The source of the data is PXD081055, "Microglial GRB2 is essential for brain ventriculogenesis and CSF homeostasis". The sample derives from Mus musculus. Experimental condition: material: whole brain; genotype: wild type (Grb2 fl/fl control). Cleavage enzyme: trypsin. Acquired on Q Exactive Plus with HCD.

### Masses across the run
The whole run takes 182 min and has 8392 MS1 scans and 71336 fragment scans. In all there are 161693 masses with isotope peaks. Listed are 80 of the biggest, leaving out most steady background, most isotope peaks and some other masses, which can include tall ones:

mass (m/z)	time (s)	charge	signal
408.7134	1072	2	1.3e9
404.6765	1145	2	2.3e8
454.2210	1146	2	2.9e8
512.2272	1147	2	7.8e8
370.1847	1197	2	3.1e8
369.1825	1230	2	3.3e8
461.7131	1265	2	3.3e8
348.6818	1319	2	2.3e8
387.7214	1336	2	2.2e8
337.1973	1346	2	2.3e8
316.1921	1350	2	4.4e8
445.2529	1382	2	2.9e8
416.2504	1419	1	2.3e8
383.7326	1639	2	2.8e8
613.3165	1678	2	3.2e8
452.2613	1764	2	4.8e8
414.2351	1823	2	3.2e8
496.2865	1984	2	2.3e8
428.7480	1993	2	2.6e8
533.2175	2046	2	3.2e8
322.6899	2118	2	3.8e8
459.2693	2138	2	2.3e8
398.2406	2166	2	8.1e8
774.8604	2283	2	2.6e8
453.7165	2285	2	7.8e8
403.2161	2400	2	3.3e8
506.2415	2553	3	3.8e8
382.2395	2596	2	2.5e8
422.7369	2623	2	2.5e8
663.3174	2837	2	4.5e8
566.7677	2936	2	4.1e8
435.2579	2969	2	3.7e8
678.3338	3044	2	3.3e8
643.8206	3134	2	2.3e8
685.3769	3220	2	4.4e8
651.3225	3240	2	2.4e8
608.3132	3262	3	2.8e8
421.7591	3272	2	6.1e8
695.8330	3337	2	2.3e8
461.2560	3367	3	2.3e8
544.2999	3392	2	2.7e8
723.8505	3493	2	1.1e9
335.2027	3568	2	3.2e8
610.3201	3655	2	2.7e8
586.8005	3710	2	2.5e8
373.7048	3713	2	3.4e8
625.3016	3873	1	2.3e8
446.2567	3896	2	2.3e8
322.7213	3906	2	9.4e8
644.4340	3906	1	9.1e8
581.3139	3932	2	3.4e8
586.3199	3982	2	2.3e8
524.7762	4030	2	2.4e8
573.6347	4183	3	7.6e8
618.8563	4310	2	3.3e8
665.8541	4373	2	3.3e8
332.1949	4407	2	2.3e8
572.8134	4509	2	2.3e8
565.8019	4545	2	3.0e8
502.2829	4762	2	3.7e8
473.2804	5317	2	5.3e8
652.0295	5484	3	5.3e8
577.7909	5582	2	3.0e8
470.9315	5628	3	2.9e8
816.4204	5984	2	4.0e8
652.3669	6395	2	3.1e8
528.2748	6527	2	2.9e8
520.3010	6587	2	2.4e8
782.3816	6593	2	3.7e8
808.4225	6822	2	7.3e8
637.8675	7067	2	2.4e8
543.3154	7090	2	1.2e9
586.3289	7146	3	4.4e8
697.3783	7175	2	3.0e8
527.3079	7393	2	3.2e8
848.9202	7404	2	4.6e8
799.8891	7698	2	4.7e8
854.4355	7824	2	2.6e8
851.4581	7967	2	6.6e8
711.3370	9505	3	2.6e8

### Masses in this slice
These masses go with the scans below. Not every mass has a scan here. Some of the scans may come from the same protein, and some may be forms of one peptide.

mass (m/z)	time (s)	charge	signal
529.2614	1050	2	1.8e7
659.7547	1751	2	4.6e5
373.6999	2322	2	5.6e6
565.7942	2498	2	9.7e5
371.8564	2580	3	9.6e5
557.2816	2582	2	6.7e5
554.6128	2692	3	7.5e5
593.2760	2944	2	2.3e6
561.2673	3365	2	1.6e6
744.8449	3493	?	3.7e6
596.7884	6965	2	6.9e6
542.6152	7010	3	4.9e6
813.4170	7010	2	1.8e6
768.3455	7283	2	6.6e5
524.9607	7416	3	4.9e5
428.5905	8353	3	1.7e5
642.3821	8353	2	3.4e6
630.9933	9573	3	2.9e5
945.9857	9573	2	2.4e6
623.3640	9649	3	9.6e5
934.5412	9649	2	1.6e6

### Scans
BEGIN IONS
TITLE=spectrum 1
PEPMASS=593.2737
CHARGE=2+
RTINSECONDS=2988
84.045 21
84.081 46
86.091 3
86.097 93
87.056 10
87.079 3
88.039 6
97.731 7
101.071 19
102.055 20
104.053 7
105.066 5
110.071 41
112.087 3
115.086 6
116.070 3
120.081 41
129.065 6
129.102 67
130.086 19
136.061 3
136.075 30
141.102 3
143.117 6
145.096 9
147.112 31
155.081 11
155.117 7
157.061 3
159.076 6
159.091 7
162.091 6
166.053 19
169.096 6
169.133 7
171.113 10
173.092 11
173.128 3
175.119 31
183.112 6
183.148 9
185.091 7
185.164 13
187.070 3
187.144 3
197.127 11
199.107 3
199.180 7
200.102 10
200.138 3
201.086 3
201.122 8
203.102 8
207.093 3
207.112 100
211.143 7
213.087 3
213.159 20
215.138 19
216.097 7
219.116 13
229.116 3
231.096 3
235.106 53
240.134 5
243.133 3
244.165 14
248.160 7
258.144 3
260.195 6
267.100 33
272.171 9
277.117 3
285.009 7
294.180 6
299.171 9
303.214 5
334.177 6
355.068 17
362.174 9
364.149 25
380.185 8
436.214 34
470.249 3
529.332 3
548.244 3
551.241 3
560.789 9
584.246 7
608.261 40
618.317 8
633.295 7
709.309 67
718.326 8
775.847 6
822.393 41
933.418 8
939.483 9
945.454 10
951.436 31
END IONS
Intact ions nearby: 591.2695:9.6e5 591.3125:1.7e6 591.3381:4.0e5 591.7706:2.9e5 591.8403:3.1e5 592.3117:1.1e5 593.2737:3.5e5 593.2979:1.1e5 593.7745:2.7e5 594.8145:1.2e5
Annotated peaks: y(1) +R 175.119, y(4) +SSS 436.214, y(5) +D 551.241, y(6) +G 608.261, y(7) +T 709.309, y(8) +L 822.393, y(9) +E 951.436, b(2) +SF 235.106, b(3) +E 364.149, y(9)-H2O 933.418, a(2) 207.112, immonium E-H2O 84.045, immonium L/I 86.097, immonium D 88.039, immonium E 102.055, immonium R-NH3 112.087, immonium F 120.081
Leading candidate: SFELTGDSSSR [confident, 99%]
Protein: Coiled-coil domain-containing protein 92 (Ccdc92, Q8VDN4)

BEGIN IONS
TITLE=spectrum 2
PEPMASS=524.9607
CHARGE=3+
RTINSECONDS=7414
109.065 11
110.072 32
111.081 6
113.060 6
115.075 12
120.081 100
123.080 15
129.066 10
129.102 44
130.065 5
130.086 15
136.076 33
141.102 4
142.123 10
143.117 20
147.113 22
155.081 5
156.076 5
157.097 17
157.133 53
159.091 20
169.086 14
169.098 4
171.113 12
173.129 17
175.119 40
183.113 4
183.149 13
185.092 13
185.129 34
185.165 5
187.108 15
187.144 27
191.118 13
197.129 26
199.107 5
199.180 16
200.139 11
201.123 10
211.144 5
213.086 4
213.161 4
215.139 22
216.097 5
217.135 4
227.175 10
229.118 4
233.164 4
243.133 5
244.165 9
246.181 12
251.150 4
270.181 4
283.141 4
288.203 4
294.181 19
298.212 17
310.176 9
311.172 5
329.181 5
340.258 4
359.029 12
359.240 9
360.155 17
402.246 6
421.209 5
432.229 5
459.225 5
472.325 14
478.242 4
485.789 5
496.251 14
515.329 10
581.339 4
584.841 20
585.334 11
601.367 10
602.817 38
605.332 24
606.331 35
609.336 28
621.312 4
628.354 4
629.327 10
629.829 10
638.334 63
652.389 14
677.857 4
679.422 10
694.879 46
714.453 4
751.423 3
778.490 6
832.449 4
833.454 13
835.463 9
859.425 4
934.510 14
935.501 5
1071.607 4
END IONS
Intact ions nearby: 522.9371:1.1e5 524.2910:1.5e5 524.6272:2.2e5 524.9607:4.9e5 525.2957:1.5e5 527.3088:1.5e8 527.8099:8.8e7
Annotated peaks: y(1) +K 147.113, y(11)^2 602.817, y(12)^2 +A 638.334, y(13)^2 +L 694.879, y(14)^2 +I 751.423, b(2) +AI 185.129, b(3) +L 298.212, y(1)-H2O 129.102, y(1)-NH3 130.086, y(2)-H2O 200.139, y(2)-NH3 201.123, y(12)-H2O^2 629.327, y(12)-NH3^2 629.829, a(2) 157.133
Leading candidate: AILAELTGRRGGC[+57.0215]AK [fairly confident, 85%]; or something else [doubtful, 15%]

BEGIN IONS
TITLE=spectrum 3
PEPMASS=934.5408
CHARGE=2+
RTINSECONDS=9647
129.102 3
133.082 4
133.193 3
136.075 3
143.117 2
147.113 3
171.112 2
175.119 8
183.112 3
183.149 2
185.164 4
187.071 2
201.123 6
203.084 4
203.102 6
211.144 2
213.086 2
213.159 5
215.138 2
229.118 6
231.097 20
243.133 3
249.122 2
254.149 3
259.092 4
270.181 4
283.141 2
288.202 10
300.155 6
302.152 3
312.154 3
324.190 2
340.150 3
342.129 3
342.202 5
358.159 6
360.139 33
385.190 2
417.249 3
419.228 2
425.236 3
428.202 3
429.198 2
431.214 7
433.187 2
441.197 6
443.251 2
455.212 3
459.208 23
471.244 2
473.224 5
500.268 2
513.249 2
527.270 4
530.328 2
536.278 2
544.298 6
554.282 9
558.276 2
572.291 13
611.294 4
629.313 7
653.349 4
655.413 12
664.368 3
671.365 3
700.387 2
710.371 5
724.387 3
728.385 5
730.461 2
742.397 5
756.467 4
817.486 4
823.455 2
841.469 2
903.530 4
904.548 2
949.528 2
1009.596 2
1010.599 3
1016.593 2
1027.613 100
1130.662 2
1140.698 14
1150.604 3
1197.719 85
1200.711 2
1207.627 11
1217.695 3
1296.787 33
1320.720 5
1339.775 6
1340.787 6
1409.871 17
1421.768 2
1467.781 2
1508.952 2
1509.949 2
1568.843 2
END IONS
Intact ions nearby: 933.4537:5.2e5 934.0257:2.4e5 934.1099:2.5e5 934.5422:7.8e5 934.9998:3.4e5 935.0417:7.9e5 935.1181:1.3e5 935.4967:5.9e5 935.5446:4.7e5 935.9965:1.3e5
Annotated peaks: y(1) +R 175.119, y(2) +I 288.202, y(3) +E 417.249, y(4) +I 530.328, y(9) 1027.613, y(10) +L 1140.698, y(11) +G 1197.719, y(12) +V 1296.787, y(13) +L 1409.871, y(14) +V 1508.952, b(2) +TE 231.097, b(3) +E 360.139, b(4) +V 459.208, b(5) +L 572.291, b(6) +V 671.365, b(7) +G 728.385, b(8) +L 841.469, y(9)-H2O 1009.596, b(2)-H2O 213.086, b(3)-H2O 342.129, b(4)-H2O 441.197, b(5)-H2O 554.282, b(6)-H2O 653.349, b(7)-H2O 710.371, b(8)-H2O 823.455, a(2) 203.102, a(4) 431.214, a(5) 544.298, a(7) 700.387, int. GL-CO 143.117, int. GL 171.112, int. LS-H2O 183.112, int. LP-CO 183.149, int. VL-CO 185.164, int. LS 201.123, int. LP 211.144, int. VL 213.159, int. IE-CO 215.138, int. EV 229.118, int. IE 243.133, int. EE 259.092, int. LVG 270.181, int. EVL-H2O 324.190, int. EEV-H2O 340.150, int. EVL 342.202, int. EEV 358.159, int. SIIE 443.251, int. EEVL 471.244, y(14)+i 1509.949
Leading candidate: TEEVLVGLPLSSIIEIR [confident, 99%]
Protein: Synaptosomal-associated protein 47 (Snap47, Q8R570)

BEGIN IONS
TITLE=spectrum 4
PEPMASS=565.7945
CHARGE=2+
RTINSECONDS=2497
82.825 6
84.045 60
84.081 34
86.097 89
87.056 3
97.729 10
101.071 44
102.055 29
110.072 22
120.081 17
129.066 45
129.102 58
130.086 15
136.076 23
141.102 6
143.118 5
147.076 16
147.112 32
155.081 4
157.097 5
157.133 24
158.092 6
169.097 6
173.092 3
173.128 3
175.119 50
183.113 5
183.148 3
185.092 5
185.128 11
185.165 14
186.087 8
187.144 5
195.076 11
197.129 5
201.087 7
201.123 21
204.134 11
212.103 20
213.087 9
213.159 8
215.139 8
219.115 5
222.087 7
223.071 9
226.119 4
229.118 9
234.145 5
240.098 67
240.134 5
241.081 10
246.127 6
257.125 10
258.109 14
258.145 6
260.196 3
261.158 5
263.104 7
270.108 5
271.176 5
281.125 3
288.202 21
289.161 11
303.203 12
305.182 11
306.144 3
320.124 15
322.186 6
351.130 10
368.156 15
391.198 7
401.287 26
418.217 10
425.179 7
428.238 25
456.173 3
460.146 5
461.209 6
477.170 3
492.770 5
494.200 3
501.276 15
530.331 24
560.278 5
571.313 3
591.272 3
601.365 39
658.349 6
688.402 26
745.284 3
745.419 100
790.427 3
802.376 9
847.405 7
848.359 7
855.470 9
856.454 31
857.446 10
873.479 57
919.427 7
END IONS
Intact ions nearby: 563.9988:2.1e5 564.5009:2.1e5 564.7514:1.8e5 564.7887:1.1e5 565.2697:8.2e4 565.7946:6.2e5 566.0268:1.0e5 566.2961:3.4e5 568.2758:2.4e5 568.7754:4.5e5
Annotated peaks: y(1) +R 175.119, y(2) +L 288.202, y(3) +L 401.287, y(4) +E 530.331, y(5) +A 601.365, y(6) +S 688.402, y(7) +G 745.419, y(8) +Q 873.479, y(9)^2 +Q 501.276, b(2) +EQ 258.109, y(1)-NH3 158.092, y(2)-NH3 271.176, y(8)-H2O 855.470, y(8)-NH3 856.454, y(8)-H2O^2 428.238, b(2)-H2O 240.098, b(2)-NH3 241.081, b(3)-H2O 368.156, b(4)-H2O 425.179, a(1) 102.055, int. AE-CO 173.092, int. QG 186.087, int. AE 201.087, int. QQ 257.125, immonium E-H2O 84.045, immonium L/I 86.097, immonium Q 101.071
Leading candidate: EQQGSAELLR [confident, 99%]
Protein: MKIAA0225 protein (Nup205, Q6ZQG1)

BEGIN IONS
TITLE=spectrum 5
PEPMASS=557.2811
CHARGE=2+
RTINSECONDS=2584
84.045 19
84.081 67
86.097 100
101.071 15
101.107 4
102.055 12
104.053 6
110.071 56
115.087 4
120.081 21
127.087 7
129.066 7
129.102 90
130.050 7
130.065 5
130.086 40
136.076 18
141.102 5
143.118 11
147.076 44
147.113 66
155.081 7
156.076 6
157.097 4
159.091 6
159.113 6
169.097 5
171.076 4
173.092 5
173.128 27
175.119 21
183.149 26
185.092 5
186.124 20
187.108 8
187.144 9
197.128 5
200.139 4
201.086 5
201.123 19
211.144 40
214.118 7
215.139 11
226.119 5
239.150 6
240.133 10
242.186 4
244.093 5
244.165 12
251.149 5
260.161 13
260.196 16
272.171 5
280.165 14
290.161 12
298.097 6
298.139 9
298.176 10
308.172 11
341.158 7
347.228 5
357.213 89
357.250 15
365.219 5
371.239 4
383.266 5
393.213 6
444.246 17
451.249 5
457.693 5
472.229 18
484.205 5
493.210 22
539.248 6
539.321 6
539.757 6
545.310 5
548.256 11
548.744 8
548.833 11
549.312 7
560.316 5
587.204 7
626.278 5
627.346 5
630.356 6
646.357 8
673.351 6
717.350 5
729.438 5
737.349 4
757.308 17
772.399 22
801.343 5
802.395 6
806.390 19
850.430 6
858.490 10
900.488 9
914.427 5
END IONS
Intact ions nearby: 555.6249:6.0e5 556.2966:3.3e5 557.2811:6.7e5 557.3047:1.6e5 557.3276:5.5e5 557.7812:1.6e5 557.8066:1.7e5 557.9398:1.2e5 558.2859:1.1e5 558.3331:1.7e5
Annotated peaks: y(1) +K 147.113, y(2) +I 260.196, y(3) +P 357.250, y(5) +GM 545.310, y(6) +T 646.357, y(7) +C[+57.0215] 806.390, y(8)^2 +H 472.229, b(3) +GLH 308.172, b(6) +C[+57.0215]TG 626.278, b(7) +M 757.308, y(1)-H2O 129.102, y(1)-NH3 130.086, y(2)-H2O 242.186, b(3)-H2O 290.161, a(2) 143.118, immonium K-NH3 84.081, immonium L/I 86.097, immonium K 101.107, immonium M 104.053, immonium H 110.071
Leading candidate: GLHC[+57.0215]TGMPIK [confident, 99%]
Protein: Leucine--tRNA ligase, cytoplasmic (Lars1, Q8BMJ2)

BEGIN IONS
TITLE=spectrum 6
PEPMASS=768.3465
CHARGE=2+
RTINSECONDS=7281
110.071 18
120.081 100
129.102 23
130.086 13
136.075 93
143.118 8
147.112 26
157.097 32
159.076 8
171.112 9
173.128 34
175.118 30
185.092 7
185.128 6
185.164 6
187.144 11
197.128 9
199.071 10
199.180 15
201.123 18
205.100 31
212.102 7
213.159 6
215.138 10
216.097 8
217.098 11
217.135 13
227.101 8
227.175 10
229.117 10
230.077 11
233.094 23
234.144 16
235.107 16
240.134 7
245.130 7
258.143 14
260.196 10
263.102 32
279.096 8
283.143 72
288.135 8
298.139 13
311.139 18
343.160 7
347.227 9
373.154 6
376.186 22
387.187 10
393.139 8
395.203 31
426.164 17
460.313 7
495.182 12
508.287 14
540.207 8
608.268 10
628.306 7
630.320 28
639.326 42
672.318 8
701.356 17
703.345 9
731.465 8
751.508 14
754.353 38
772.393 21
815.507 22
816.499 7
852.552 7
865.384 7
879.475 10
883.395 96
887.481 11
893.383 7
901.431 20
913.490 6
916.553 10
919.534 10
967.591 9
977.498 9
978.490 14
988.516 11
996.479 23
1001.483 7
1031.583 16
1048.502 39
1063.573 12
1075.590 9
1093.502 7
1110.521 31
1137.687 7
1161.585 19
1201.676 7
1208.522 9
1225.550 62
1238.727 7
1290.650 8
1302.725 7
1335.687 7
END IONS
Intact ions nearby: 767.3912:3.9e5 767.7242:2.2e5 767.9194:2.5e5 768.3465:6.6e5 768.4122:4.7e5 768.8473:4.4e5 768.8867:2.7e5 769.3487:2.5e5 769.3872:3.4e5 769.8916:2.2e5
Annotated peaks: y(1) +R 175.118, y(3) +GY 395.203, y(4) +I 508.287, y(5) +M 639.326, y(6) +D 754.353, y(7) +E 883.395, y(8) +I 996.479, y(9) +N 1110.521, y(10) +D 1225.550, b(2) +FY 311.139, b(3) +D 426.164, b(4) +N 540.207, y(7)-H2O 865.384, y(9)-NH3 1093.502, y(10)-NH3 1208.522, a(2) 283.143, int. IG-CO 143.118, int. IG 171.112, int. MI-CO 217.135, int. DN 230.077, int. MI 245.130, int. YD 279.096, int. DNI 343.160, int. YDN 393.139, immonium F 120.081, immonium Y 136.075
Leading candidate: FYDNIEDMIGYR [confident, 99%]
Protein: Sodium- and chloride-dependent GABA transporter 3 (Slc6a11, P31650)

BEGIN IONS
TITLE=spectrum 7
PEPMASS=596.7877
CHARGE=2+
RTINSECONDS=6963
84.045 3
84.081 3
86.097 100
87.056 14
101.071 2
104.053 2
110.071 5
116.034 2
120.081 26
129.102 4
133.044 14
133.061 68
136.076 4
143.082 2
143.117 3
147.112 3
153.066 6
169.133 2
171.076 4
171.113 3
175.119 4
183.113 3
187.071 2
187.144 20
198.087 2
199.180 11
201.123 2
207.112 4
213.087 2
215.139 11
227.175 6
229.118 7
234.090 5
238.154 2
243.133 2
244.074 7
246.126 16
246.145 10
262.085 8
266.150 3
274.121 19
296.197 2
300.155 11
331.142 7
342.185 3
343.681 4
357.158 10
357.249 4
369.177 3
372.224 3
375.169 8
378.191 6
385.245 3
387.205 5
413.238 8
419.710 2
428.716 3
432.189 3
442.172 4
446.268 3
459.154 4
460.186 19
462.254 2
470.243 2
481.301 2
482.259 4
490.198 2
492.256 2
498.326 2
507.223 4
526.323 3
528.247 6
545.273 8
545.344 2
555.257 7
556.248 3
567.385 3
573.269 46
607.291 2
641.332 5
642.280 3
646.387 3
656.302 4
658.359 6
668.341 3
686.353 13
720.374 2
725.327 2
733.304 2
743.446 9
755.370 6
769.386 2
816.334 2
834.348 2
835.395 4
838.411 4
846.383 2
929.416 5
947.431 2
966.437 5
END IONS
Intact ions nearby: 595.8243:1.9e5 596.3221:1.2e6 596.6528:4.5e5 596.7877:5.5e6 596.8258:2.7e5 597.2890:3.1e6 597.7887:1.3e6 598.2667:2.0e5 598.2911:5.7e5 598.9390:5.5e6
Annotated peaks: y(1) +N 133.061, y(2) +L 246.145, y(4) +C[+57.0215]T 507.223, b(2) +C[+57.0215]L 274.121, b(3) +G 331.142, b(4) +E 460.186, b(5) +L 573.269, b(6) +I 686.353, b(7) +C[+57.0215] 846.383, b(8) +T 947.431, y(1)-NH3 116.034, y(2)-NH3 229.118, y(4)-NH3 490.198, b(4)-H2O 442.172, b(5)-H2O 555.257, b(6)-H2O 668.341, b(8)-H2O 929.416, a(1) 133.044, a(2) 246.126, a(4) 432.189, a(5) 545.273, a(6) 658.359, int. LG-CO 143.117, int. LG 171.113, int. GE 187.071, int. TL-CO 187.144, int. LI-CO 199.180, int. TL 215.139, int. LI 227.175, int. C[+57.0215]T-CO 234.090, int. EL 243.133, int. C[+57.0215]T-H2O 244.074, int. C[+57.0215]T 262.085, int. LGE 300.155, int. IC[+57.0215]T-H2O 357.158, int. IC[+57.0215]T 375.169, int. LIC[+57.0215] 387.205, int. LGEL 413.238, immonium E-H2O 84.045, immonium L/I 86.097, immonium N 87.056
Leading candidate: C[+57.0215]LGELIC[+57.0215]TLN [confident, 99%]
Protein: Triosephosphate isomerase (Tpi1, P17751)

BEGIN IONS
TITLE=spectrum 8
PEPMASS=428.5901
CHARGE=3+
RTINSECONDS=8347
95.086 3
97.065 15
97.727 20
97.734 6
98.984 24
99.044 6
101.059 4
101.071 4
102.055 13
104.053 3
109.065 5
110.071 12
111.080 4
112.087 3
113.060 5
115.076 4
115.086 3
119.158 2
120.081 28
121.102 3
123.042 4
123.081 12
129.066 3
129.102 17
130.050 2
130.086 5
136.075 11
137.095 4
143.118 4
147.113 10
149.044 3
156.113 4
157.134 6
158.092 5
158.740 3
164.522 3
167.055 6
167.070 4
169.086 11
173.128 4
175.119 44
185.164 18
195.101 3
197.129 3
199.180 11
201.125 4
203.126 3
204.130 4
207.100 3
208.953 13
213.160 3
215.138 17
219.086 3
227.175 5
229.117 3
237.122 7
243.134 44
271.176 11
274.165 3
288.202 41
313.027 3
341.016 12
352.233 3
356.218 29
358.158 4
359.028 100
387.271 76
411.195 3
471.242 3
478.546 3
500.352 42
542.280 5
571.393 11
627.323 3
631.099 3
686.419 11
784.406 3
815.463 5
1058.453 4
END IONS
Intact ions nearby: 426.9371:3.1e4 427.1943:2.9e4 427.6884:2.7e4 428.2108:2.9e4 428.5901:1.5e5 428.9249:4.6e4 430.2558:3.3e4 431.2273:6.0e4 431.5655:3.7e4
Annotated peaks: y(1) +R 175.119, y(2) +L 288.202, y(3) +V 387.271, y(4) +L 500.352, y(5) +A 571.393, y(6) +D 686.419, y(7) +E 815.463, b(2) +IE 243.134, b(3) +L 356.218, b(7) 784.406, y(1)-NH3 158.092, y(2)-NH3 271.176, a(2) 215.138, int. LED 358.158, int. LLED 471.242, immonium E 102.055, immonium R-NH3 112.087
Leading candidate: IELLEDALVLR [confident, 99%]
Protein: Synaptosomal-associated protein 47 (Snap47, Q8R570)

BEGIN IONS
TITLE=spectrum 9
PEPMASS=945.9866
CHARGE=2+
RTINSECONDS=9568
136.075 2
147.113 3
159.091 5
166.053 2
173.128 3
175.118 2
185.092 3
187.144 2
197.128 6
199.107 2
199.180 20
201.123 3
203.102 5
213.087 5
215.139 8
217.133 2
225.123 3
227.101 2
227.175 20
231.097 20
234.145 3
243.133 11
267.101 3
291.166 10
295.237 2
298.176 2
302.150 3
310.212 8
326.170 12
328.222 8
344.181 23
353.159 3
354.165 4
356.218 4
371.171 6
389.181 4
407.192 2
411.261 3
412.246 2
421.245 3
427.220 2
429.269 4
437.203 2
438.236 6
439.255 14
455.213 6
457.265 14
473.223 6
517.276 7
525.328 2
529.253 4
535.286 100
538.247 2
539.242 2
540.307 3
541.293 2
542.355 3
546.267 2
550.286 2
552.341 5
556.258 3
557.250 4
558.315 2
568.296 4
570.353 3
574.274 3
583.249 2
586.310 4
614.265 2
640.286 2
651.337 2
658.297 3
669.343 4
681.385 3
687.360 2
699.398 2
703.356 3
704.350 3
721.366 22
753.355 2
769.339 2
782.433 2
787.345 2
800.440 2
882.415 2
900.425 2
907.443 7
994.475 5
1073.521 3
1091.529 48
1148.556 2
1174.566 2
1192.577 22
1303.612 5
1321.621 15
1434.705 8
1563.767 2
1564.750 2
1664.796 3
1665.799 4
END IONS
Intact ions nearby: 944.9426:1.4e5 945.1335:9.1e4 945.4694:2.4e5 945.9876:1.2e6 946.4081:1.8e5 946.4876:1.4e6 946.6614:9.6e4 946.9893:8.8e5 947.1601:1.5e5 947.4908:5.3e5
Annotated peaks: y(1) +K 147.113, y(2) +S 234.145, y(3) +G 291.166, y(4) +F 438.236, y(5) +P 535.286, y(6) +W 721.366, y(7) +W 907.443, y(8) +S 994.475, y(9) +P 1091.529, y(9)^2 546.267, y(10) +T 1192.577, y(11) +E 1321.621, y(12) +L 1434.705, y(14) +TE 1664.796, b(2) +LL 227.175, b(3) +T 328.222, b(4) +E 457.265, b(5) +L 570.353, b(6) +E 699.398, b(7) +T 800.440, y(5)-H2O 517.276, y(6)-H2O 703.356, y(9)-H2O 1073.521, y(10)-H2O 1174.566, y(11)-H2O 1303.612, b(3)-H2O 310.212, b(4)-H2O 439.255, b(5)-H2O 552.341, b(6)-H2O 681.385, b(7)-H2O 782.433, a(2) 199.180, a(4) 429.269, a(5) 542.355, int. PS 185.092, int. LT-CO 187.144, int. LT-H2O 197.128, int. TP 199.107, int. TE-CO 203.102, int. TE-H2O 213.087, int. LT 215.139, int. EL-H2O 225.123, int. TE 231.097, int. EL 243.133, int. PFG 302.150, int. LTE-H2O 326.170, int. LTE 344.181, int. PSW-H2O 353.159, int. PSW 371.171, int. PFGS 389.181, int. TELE 473.223, int. PSWW 557.250, immonium W 159.091, y(14)+i 1665.799
Leading candidate: LLTELETPSWWPFGSK [confident, 99%]
Protein: Synaptosomal-associated protein 47 (Snap47, Q8R570)

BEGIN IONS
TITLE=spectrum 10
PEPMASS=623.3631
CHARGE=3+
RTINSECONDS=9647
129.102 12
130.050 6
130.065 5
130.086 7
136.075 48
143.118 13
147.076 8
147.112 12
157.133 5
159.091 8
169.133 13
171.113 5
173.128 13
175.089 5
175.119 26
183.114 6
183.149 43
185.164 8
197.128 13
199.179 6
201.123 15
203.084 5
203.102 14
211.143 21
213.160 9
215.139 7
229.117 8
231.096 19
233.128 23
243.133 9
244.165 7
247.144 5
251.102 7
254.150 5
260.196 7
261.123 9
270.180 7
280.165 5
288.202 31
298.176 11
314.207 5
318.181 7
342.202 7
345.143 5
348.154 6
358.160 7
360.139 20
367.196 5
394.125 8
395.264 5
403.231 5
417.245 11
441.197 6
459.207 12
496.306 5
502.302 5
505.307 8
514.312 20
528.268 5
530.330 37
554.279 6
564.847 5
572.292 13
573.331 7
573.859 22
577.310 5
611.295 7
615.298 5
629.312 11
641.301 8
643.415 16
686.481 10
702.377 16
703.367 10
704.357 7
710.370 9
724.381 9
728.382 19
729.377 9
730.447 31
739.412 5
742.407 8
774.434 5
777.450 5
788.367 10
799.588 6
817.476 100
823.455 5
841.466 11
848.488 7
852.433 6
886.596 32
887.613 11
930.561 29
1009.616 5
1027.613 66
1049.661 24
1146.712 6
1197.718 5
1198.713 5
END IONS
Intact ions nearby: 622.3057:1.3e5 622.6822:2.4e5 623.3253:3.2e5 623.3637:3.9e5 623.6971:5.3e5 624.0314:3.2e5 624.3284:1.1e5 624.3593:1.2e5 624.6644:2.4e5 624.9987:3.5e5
Same neutral mass as scan 3, in a different charge state and at about the same time. The peaks in common include scan 3's b(7), b(8), y(1), y(2), y(3), y(4), y(9) and y(11).
Annotated peaks: y(1) +R 175.119, y(2) +I 288.202, y(3) +E 417.245, y(4) +I 530.330, y(5) +I 643.415, y(6) +S 730.447, y(7) +S 817.476, y(8) +L 930.561, y(9) +P 1027.613, y(9)^2 514.312, y(11) +GL 1197.718, b(2) +TE 231.096, b(3) +E 360.139, b(4) +V 459.207, b(5) +L 572.292, b(7) +VG 728.382, b(8) +L 841.466, y(9)-H2O^2 505.307, b(4)-H2O 441.197, b(5)-H2O 554.279, b(7)-H2O 710.370, b(8)-H2O 823.455, a(2) 203.102, int. GL-CO 143.118, int. GL 171.113, int. LS-CO 173.128, int. LS-H2O 183.114, int. LP-CO 183.149, int. VL-CO 185.164, int. LS 201.123, int. LP 211.143, int. VL 213.160, int. IE-CO 215.139, int. EV 229.117, int. IE 243.133, int. LVG 270.180, int. PLS-H2O 280.165, int. PLS 298.176, int. SII 314.207, int. EVL 342.202, int. EEV 358.160, y(11)+i 1198.713
Leading candidate: TEEVLVGLPLSSIIEIR [confident, 99%]
Protein: Synaptosomal-associated protein 47 (Snap47, Q8R570)

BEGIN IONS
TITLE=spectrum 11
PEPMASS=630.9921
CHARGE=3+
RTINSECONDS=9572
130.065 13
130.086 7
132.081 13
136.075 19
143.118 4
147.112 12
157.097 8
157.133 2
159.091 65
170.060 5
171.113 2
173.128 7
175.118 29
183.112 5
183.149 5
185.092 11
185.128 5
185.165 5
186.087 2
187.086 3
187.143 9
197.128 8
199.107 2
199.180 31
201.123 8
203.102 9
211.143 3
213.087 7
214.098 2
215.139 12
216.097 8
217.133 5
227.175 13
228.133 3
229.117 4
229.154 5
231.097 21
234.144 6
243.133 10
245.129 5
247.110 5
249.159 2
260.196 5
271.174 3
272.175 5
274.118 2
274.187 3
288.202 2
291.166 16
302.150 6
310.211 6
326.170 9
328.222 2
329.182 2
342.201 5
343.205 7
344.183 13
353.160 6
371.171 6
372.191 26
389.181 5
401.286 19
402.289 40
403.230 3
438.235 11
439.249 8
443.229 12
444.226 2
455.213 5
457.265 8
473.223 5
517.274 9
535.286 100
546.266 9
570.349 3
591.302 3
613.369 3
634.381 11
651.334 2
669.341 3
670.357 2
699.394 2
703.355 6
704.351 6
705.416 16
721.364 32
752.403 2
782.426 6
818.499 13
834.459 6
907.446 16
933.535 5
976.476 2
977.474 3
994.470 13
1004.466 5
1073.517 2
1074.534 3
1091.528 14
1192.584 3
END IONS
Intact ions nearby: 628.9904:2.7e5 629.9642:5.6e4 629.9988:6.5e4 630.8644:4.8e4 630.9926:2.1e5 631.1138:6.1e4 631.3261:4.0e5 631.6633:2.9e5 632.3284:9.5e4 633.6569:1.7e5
Same neutral mass as scan 9, at another charge and at about the same time. Shared peaks include that scan's y(4), y(5), y(6), y(7), y(8), y(9), y(9)^2 and y(10).
Annotated peaks: y(1) +K 147.112, y(2) +S 234.144, y(3) +G 291.166, y(4) +F 438.235, y(5) +P 535.286, y(6) +W 721.364, y(7) +W 907.446, y(8) +S 994.470, y(9) +P 1091.528, y(9)^2 546.266, y(10) +T 1192.584, b(2) +LL 227.175, b(3) +T 328.222, b(4) +E 457.265, b(5) +L 570.349, b(6) +E 699.394, y(1)-NH3 130.086, y(5)-H2O 517.274, y(6)-H2O 703.355, y(8)-H2O 976.476, y(9)-H2O 1073.517, b(3)-H2O 310.211, b(4)-H2O 439.249, b(7)-H2O 782.426, a(2) 199.180, int. PS-CO 157.097, int. TP-CO 171.113, int. PS 185.092, int. LT-CO 187.143, int. LT-H2O 197.128, int. TP 199.107, int. TE-CO 203.102, int. TE-H2O 213.087, int. LT 215.139, int. PF-CO 217.133, int. TE 231.097, int. EL 243.133, int. PF 245.129, int. SW 274.118, int. PFG 302.150, int. LTE-H2O 326.170, int. LTE 344.183, int. PSW-H2O 353.160, int. PSW 371.171, int. PFGS 389.181, int. TELE 473.223, immonium W 159.091, y(8)-H2O+i 977.474
Leading candidate: LLTELETPSWWPFGSK [confident, 99%]
Protein: Synaptosomal-associated protein 47 (Snap47, Q8R570)

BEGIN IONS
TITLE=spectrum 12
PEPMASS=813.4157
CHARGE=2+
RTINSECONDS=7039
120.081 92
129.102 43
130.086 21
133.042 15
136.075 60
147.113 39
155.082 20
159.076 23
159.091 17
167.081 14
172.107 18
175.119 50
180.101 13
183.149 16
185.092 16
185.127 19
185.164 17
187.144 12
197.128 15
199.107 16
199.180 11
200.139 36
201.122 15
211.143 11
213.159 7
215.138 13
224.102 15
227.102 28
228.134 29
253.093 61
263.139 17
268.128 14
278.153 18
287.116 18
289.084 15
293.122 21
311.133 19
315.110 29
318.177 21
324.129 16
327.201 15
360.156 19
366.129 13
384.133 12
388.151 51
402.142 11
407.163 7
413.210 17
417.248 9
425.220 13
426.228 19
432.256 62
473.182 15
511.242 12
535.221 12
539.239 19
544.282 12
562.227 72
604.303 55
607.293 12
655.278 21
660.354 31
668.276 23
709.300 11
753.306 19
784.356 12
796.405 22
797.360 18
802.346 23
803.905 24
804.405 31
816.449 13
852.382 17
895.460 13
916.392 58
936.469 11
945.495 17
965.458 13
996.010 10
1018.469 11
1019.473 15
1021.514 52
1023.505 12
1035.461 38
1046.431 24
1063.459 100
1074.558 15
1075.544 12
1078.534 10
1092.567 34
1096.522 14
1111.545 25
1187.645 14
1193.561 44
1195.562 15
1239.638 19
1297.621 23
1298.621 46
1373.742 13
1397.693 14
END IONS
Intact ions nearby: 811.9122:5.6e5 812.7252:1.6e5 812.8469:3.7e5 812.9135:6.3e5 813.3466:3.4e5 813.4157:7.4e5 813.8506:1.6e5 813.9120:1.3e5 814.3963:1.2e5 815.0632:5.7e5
Annotated peaks: y(1) +K 147.113, y(3) +GN 318.177, y(4) +V 417.248, y(13) 1373.742, b(2) +DH 253.093, b(3) +A 324.129, b(7) 753.306, b(8) +V 852.382, b(9) +I 965.458, b(10) +M 1096.522, y(1)-H2O 129.102, y(1)-NH3 130.086, p-H2O^2 804.405
Leading candidate: DHADSNIVIMLVGNK [fairly confident, 90%]
Protein: Ras-related protein Rab-11B (Rab11b, P46638) (or a close relative)

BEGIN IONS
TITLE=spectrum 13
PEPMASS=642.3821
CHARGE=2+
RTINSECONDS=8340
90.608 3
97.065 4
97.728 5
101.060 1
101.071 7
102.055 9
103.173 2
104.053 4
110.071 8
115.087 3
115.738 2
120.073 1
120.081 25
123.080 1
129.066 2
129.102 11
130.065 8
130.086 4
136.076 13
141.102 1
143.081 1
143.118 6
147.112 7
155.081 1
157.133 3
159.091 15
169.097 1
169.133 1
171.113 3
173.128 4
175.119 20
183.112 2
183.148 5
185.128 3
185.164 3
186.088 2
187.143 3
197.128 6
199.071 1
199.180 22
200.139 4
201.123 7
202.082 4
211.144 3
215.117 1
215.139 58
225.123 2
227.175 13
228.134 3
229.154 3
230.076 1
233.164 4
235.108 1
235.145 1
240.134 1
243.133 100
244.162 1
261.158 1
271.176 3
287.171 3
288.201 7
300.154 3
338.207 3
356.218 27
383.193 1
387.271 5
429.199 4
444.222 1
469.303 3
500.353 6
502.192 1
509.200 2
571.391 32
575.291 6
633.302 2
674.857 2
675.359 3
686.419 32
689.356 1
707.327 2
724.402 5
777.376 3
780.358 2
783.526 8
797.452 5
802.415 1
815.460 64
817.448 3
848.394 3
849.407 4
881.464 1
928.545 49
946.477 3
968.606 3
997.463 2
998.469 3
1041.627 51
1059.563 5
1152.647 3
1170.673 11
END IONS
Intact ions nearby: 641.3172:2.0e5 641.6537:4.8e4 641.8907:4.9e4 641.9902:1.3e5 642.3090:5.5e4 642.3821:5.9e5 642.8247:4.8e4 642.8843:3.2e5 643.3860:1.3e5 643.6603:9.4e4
Same neutral mass as scan 8, at another charge and at about the same time. Shared peaks include that scan's b(3), y(1), y(2), y(3), y(4), y(5), y(6) and y(7).
Annotated peaks: y(1) +R 175.119, y(2) +L 288.201, y(3) +V 387.271, y(4) +L 500.353, y(5) +A 571.391, y(6) +D 686.419, y(7) +E 815.460, y(8) +L 928.545, y(9) +L 1041.627, y(10) +E 1170.673, b(2) +IE 243.133, b(3) +L 356.218, b(4) +L 469.303, y(2)-NH3 271.176, y(7)-H2O 797.452, b(2)-H2O 225.123, b(3)-H2O 338.207, a(2) 215.139, int. AL-CO 157.133, int. AL 185.128, int. LL-CO 199.180, int. LL 227.175, int. DAL 300.154, int. LEDA 429.199, immonium E 102.055
Leading candidate: IELLEDALVLR [confident, 99%]
Protein: Synaptosomal-associated protein 47 (Snap47, Q8R570)

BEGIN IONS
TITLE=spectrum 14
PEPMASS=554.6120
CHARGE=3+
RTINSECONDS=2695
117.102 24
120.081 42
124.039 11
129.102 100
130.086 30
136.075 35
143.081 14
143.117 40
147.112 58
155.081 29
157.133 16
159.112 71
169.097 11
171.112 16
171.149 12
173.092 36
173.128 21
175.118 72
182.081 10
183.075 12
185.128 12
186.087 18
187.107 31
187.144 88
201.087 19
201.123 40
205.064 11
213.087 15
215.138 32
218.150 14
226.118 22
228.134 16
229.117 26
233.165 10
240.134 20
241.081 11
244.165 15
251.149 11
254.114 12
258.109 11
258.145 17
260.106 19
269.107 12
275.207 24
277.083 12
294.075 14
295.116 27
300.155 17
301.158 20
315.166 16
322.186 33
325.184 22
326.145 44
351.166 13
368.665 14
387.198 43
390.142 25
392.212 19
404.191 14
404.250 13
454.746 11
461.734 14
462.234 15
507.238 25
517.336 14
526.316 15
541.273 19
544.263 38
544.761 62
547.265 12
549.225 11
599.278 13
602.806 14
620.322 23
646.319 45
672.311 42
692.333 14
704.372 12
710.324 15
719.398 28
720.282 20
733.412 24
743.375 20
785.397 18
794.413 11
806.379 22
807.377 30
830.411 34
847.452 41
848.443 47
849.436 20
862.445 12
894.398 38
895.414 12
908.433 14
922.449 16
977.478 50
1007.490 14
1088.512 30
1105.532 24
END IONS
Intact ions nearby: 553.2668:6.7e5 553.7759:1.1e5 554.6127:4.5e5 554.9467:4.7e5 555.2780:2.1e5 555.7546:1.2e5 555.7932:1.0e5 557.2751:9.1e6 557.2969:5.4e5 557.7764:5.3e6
Annotated peaks: y(1) +K 147.112, y(2) +K 275.207, y(3) +E 404.250, y(4) +L 517.336, y(6) +SD 719.398, y(7) +E 848.443, y(8) +E 977.478, y(9) +Q 1105.532, y(10)^2 +V 602.806, y(11)^2 +S 646.319, b(2) +EA 201.087, y(1)-H2O 129.102, y(1)-NH3 130.086, y(9)-NH3 1088.512, y(9)-H2O^2 544.263, y(9)-NH3^2 544.761, b(2)-H2O 183.075, b(3)-H2O 254.114, a(2) 173.092, int. AVS-H2O 240.134, int. AVS 258.145, int. SVQ 315.166
Leading candidate: EAAVSVQEESDLEKK [confident, 99%]
Protein: Cytoplasmic dynein 1 intermediate chain 2 (Dync1i2, O88487)

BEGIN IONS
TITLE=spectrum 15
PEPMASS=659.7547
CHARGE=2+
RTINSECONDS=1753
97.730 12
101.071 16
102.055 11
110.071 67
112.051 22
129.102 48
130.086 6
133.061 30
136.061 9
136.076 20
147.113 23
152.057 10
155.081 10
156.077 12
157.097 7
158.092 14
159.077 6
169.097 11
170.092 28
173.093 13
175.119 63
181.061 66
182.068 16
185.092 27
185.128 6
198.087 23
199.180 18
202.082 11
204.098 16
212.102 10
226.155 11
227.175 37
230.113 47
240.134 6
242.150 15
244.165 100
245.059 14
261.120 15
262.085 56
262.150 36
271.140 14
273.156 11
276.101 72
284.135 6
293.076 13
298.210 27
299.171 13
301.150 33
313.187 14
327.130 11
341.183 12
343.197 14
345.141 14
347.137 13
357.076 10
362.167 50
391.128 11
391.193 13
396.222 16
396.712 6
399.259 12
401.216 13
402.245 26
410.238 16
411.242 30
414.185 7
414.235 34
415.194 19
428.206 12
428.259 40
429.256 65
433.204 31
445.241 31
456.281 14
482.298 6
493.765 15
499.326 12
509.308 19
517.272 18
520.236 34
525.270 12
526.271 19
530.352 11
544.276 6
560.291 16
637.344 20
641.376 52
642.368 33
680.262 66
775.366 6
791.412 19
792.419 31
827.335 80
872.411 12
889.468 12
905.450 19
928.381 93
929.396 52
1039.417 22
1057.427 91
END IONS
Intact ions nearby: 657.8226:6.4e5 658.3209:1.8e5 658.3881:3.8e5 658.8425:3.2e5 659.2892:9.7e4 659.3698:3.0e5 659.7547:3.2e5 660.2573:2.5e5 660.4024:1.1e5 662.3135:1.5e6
Annotated peaks: y(1) +R 175.119, y(2) +S 262.150, y(3) +E 391.193, y(4) +E 520.236, y(5) +C[+57.0215] 680.262, y(6) +F 827.335, y(7) +T 928.381, y(8) +E 1057.427, b(2) +NM[+15.9949] 262.085, b(3) +E 391.128, y(1)-NH3 158.092, y(8)-H2O 1039.417, b(2)-CH4SO 198.087, b(2)-NH3 245.059, b(3)-CH4SO 327.130, immonium E 102.055
Leading candidate: NM[+15.9949]ETFC[+57.0215]EESR [confident, 99%]
Protein: Leucine--tRNA ligase, cytoplasmic (Lars1, Q8BMJ2)

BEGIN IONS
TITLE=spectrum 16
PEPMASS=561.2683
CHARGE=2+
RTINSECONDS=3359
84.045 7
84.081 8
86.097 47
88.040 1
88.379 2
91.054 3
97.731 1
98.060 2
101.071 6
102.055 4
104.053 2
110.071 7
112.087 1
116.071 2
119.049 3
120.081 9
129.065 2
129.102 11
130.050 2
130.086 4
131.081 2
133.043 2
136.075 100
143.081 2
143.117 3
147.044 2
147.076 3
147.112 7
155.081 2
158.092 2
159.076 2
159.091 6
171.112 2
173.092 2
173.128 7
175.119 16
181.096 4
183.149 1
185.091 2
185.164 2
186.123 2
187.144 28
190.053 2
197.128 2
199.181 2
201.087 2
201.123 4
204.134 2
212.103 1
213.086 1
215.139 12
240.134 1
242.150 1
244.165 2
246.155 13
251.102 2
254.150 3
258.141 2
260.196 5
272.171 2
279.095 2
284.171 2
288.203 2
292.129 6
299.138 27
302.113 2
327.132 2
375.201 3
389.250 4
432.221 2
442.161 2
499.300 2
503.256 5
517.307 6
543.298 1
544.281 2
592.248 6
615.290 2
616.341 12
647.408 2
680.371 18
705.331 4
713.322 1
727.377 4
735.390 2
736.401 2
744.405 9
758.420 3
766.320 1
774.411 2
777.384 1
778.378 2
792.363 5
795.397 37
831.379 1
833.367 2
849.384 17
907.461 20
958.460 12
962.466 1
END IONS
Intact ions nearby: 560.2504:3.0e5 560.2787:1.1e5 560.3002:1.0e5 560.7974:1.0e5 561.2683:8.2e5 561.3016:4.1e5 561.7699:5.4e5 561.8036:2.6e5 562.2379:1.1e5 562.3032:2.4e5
Annotated peaks: y(1) +R 175.119, y(2) +L 288.203, y(3) +T 389.250, y(4) +Q 517.307, y(5) +Y 680.371, y(6) +D 795.397, y(7) +Y 958.460, b(2) +YY 327.132, b(3) +D 442.161, y(1)-NH3 158.092, y(4)-H2O 499.300, y(6)-H2O 777.384, y(6)-NH3 778.378, a(2) 299.138, int. TL-CO 187.144, int. TL-H2O 197.128, int. TL 215.139, int. YD-CO 251.102, int. YD 279.095, int. YQ 292.129, immonium Q-NH3 84.045, immonium L/I 86.097, immonium D 88.040, immonium Q 101.071, immonium R-NH3 112.087, immonium Y 136.075
Leading candidate: YYDYQTLR [confident, 99%]
Protein: FXYD domain-containing ion transport regulator 6 (Fxyd6, Q9D164)

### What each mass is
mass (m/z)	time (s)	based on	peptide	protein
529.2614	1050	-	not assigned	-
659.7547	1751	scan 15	NM[+15.9949]ETFC[+57.0215]EESR	Lars1
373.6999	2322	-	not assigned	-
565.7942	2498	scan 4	EQQGSAELLR	Nup205
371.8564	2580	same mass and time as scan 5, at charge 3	GLHC[+57.0215]TGMPIK	Lars1
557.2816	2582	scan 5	GLHC[+57.0215]TGMPIK	Lars1
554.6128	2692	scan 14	EAAVSVQEESDLEKK	Dync1i2
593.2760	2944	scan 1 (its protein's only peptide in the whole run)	SFELTGDSSSR	Ccdc92 (rests on one peptide)
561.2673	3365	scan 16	YYDYQTLR	Fxyd6
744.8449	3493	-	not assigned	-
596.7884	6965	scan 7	C[+57.0215]LGELIC[+57.0215]TLN	Tpi1
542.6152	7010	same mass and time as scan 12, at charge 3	DHADSNIVIMLVGNK	Rab11b (or a close relative)
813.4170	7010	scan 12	DHADSNIVIMLVGNK	Rab11b (or a close relative)
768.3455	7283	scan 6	FYDNIEDMIGYR	Slc6a11
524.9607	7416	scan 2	AILAELTGRRGGC[+57.0215]AK	-
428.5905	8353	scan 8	IELLEDALVLR	Snap47
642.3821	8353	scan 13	IELLEDALVLR	Snap47
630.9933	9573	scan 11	LLTELETPSWWPFGSK	Snap47
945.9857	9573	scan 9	LLTELETPSWWPFGSK	Snap47
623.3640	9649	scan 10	TEEVLVGLPLSSIIEIR	Snap47
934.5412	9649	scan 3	TEEVLVGLPLSSIIEIR	Snap47

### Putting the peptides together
- Scans 3, 8, 9, 10, 11 and 13: 3 peptides of Synaptosomal-associated protein 47 (Snap47, Q8R570). These scans cover residues 41-57, 167-182 and 301-311 of its 413 residues.
- Scans 5 and 15: 2 peptides of Leucine--tRNA ligase, cytoplasmic (Lars1, Q8BMJ2). These scans cover residues 91-100 and 551-560 of its 1178 residues.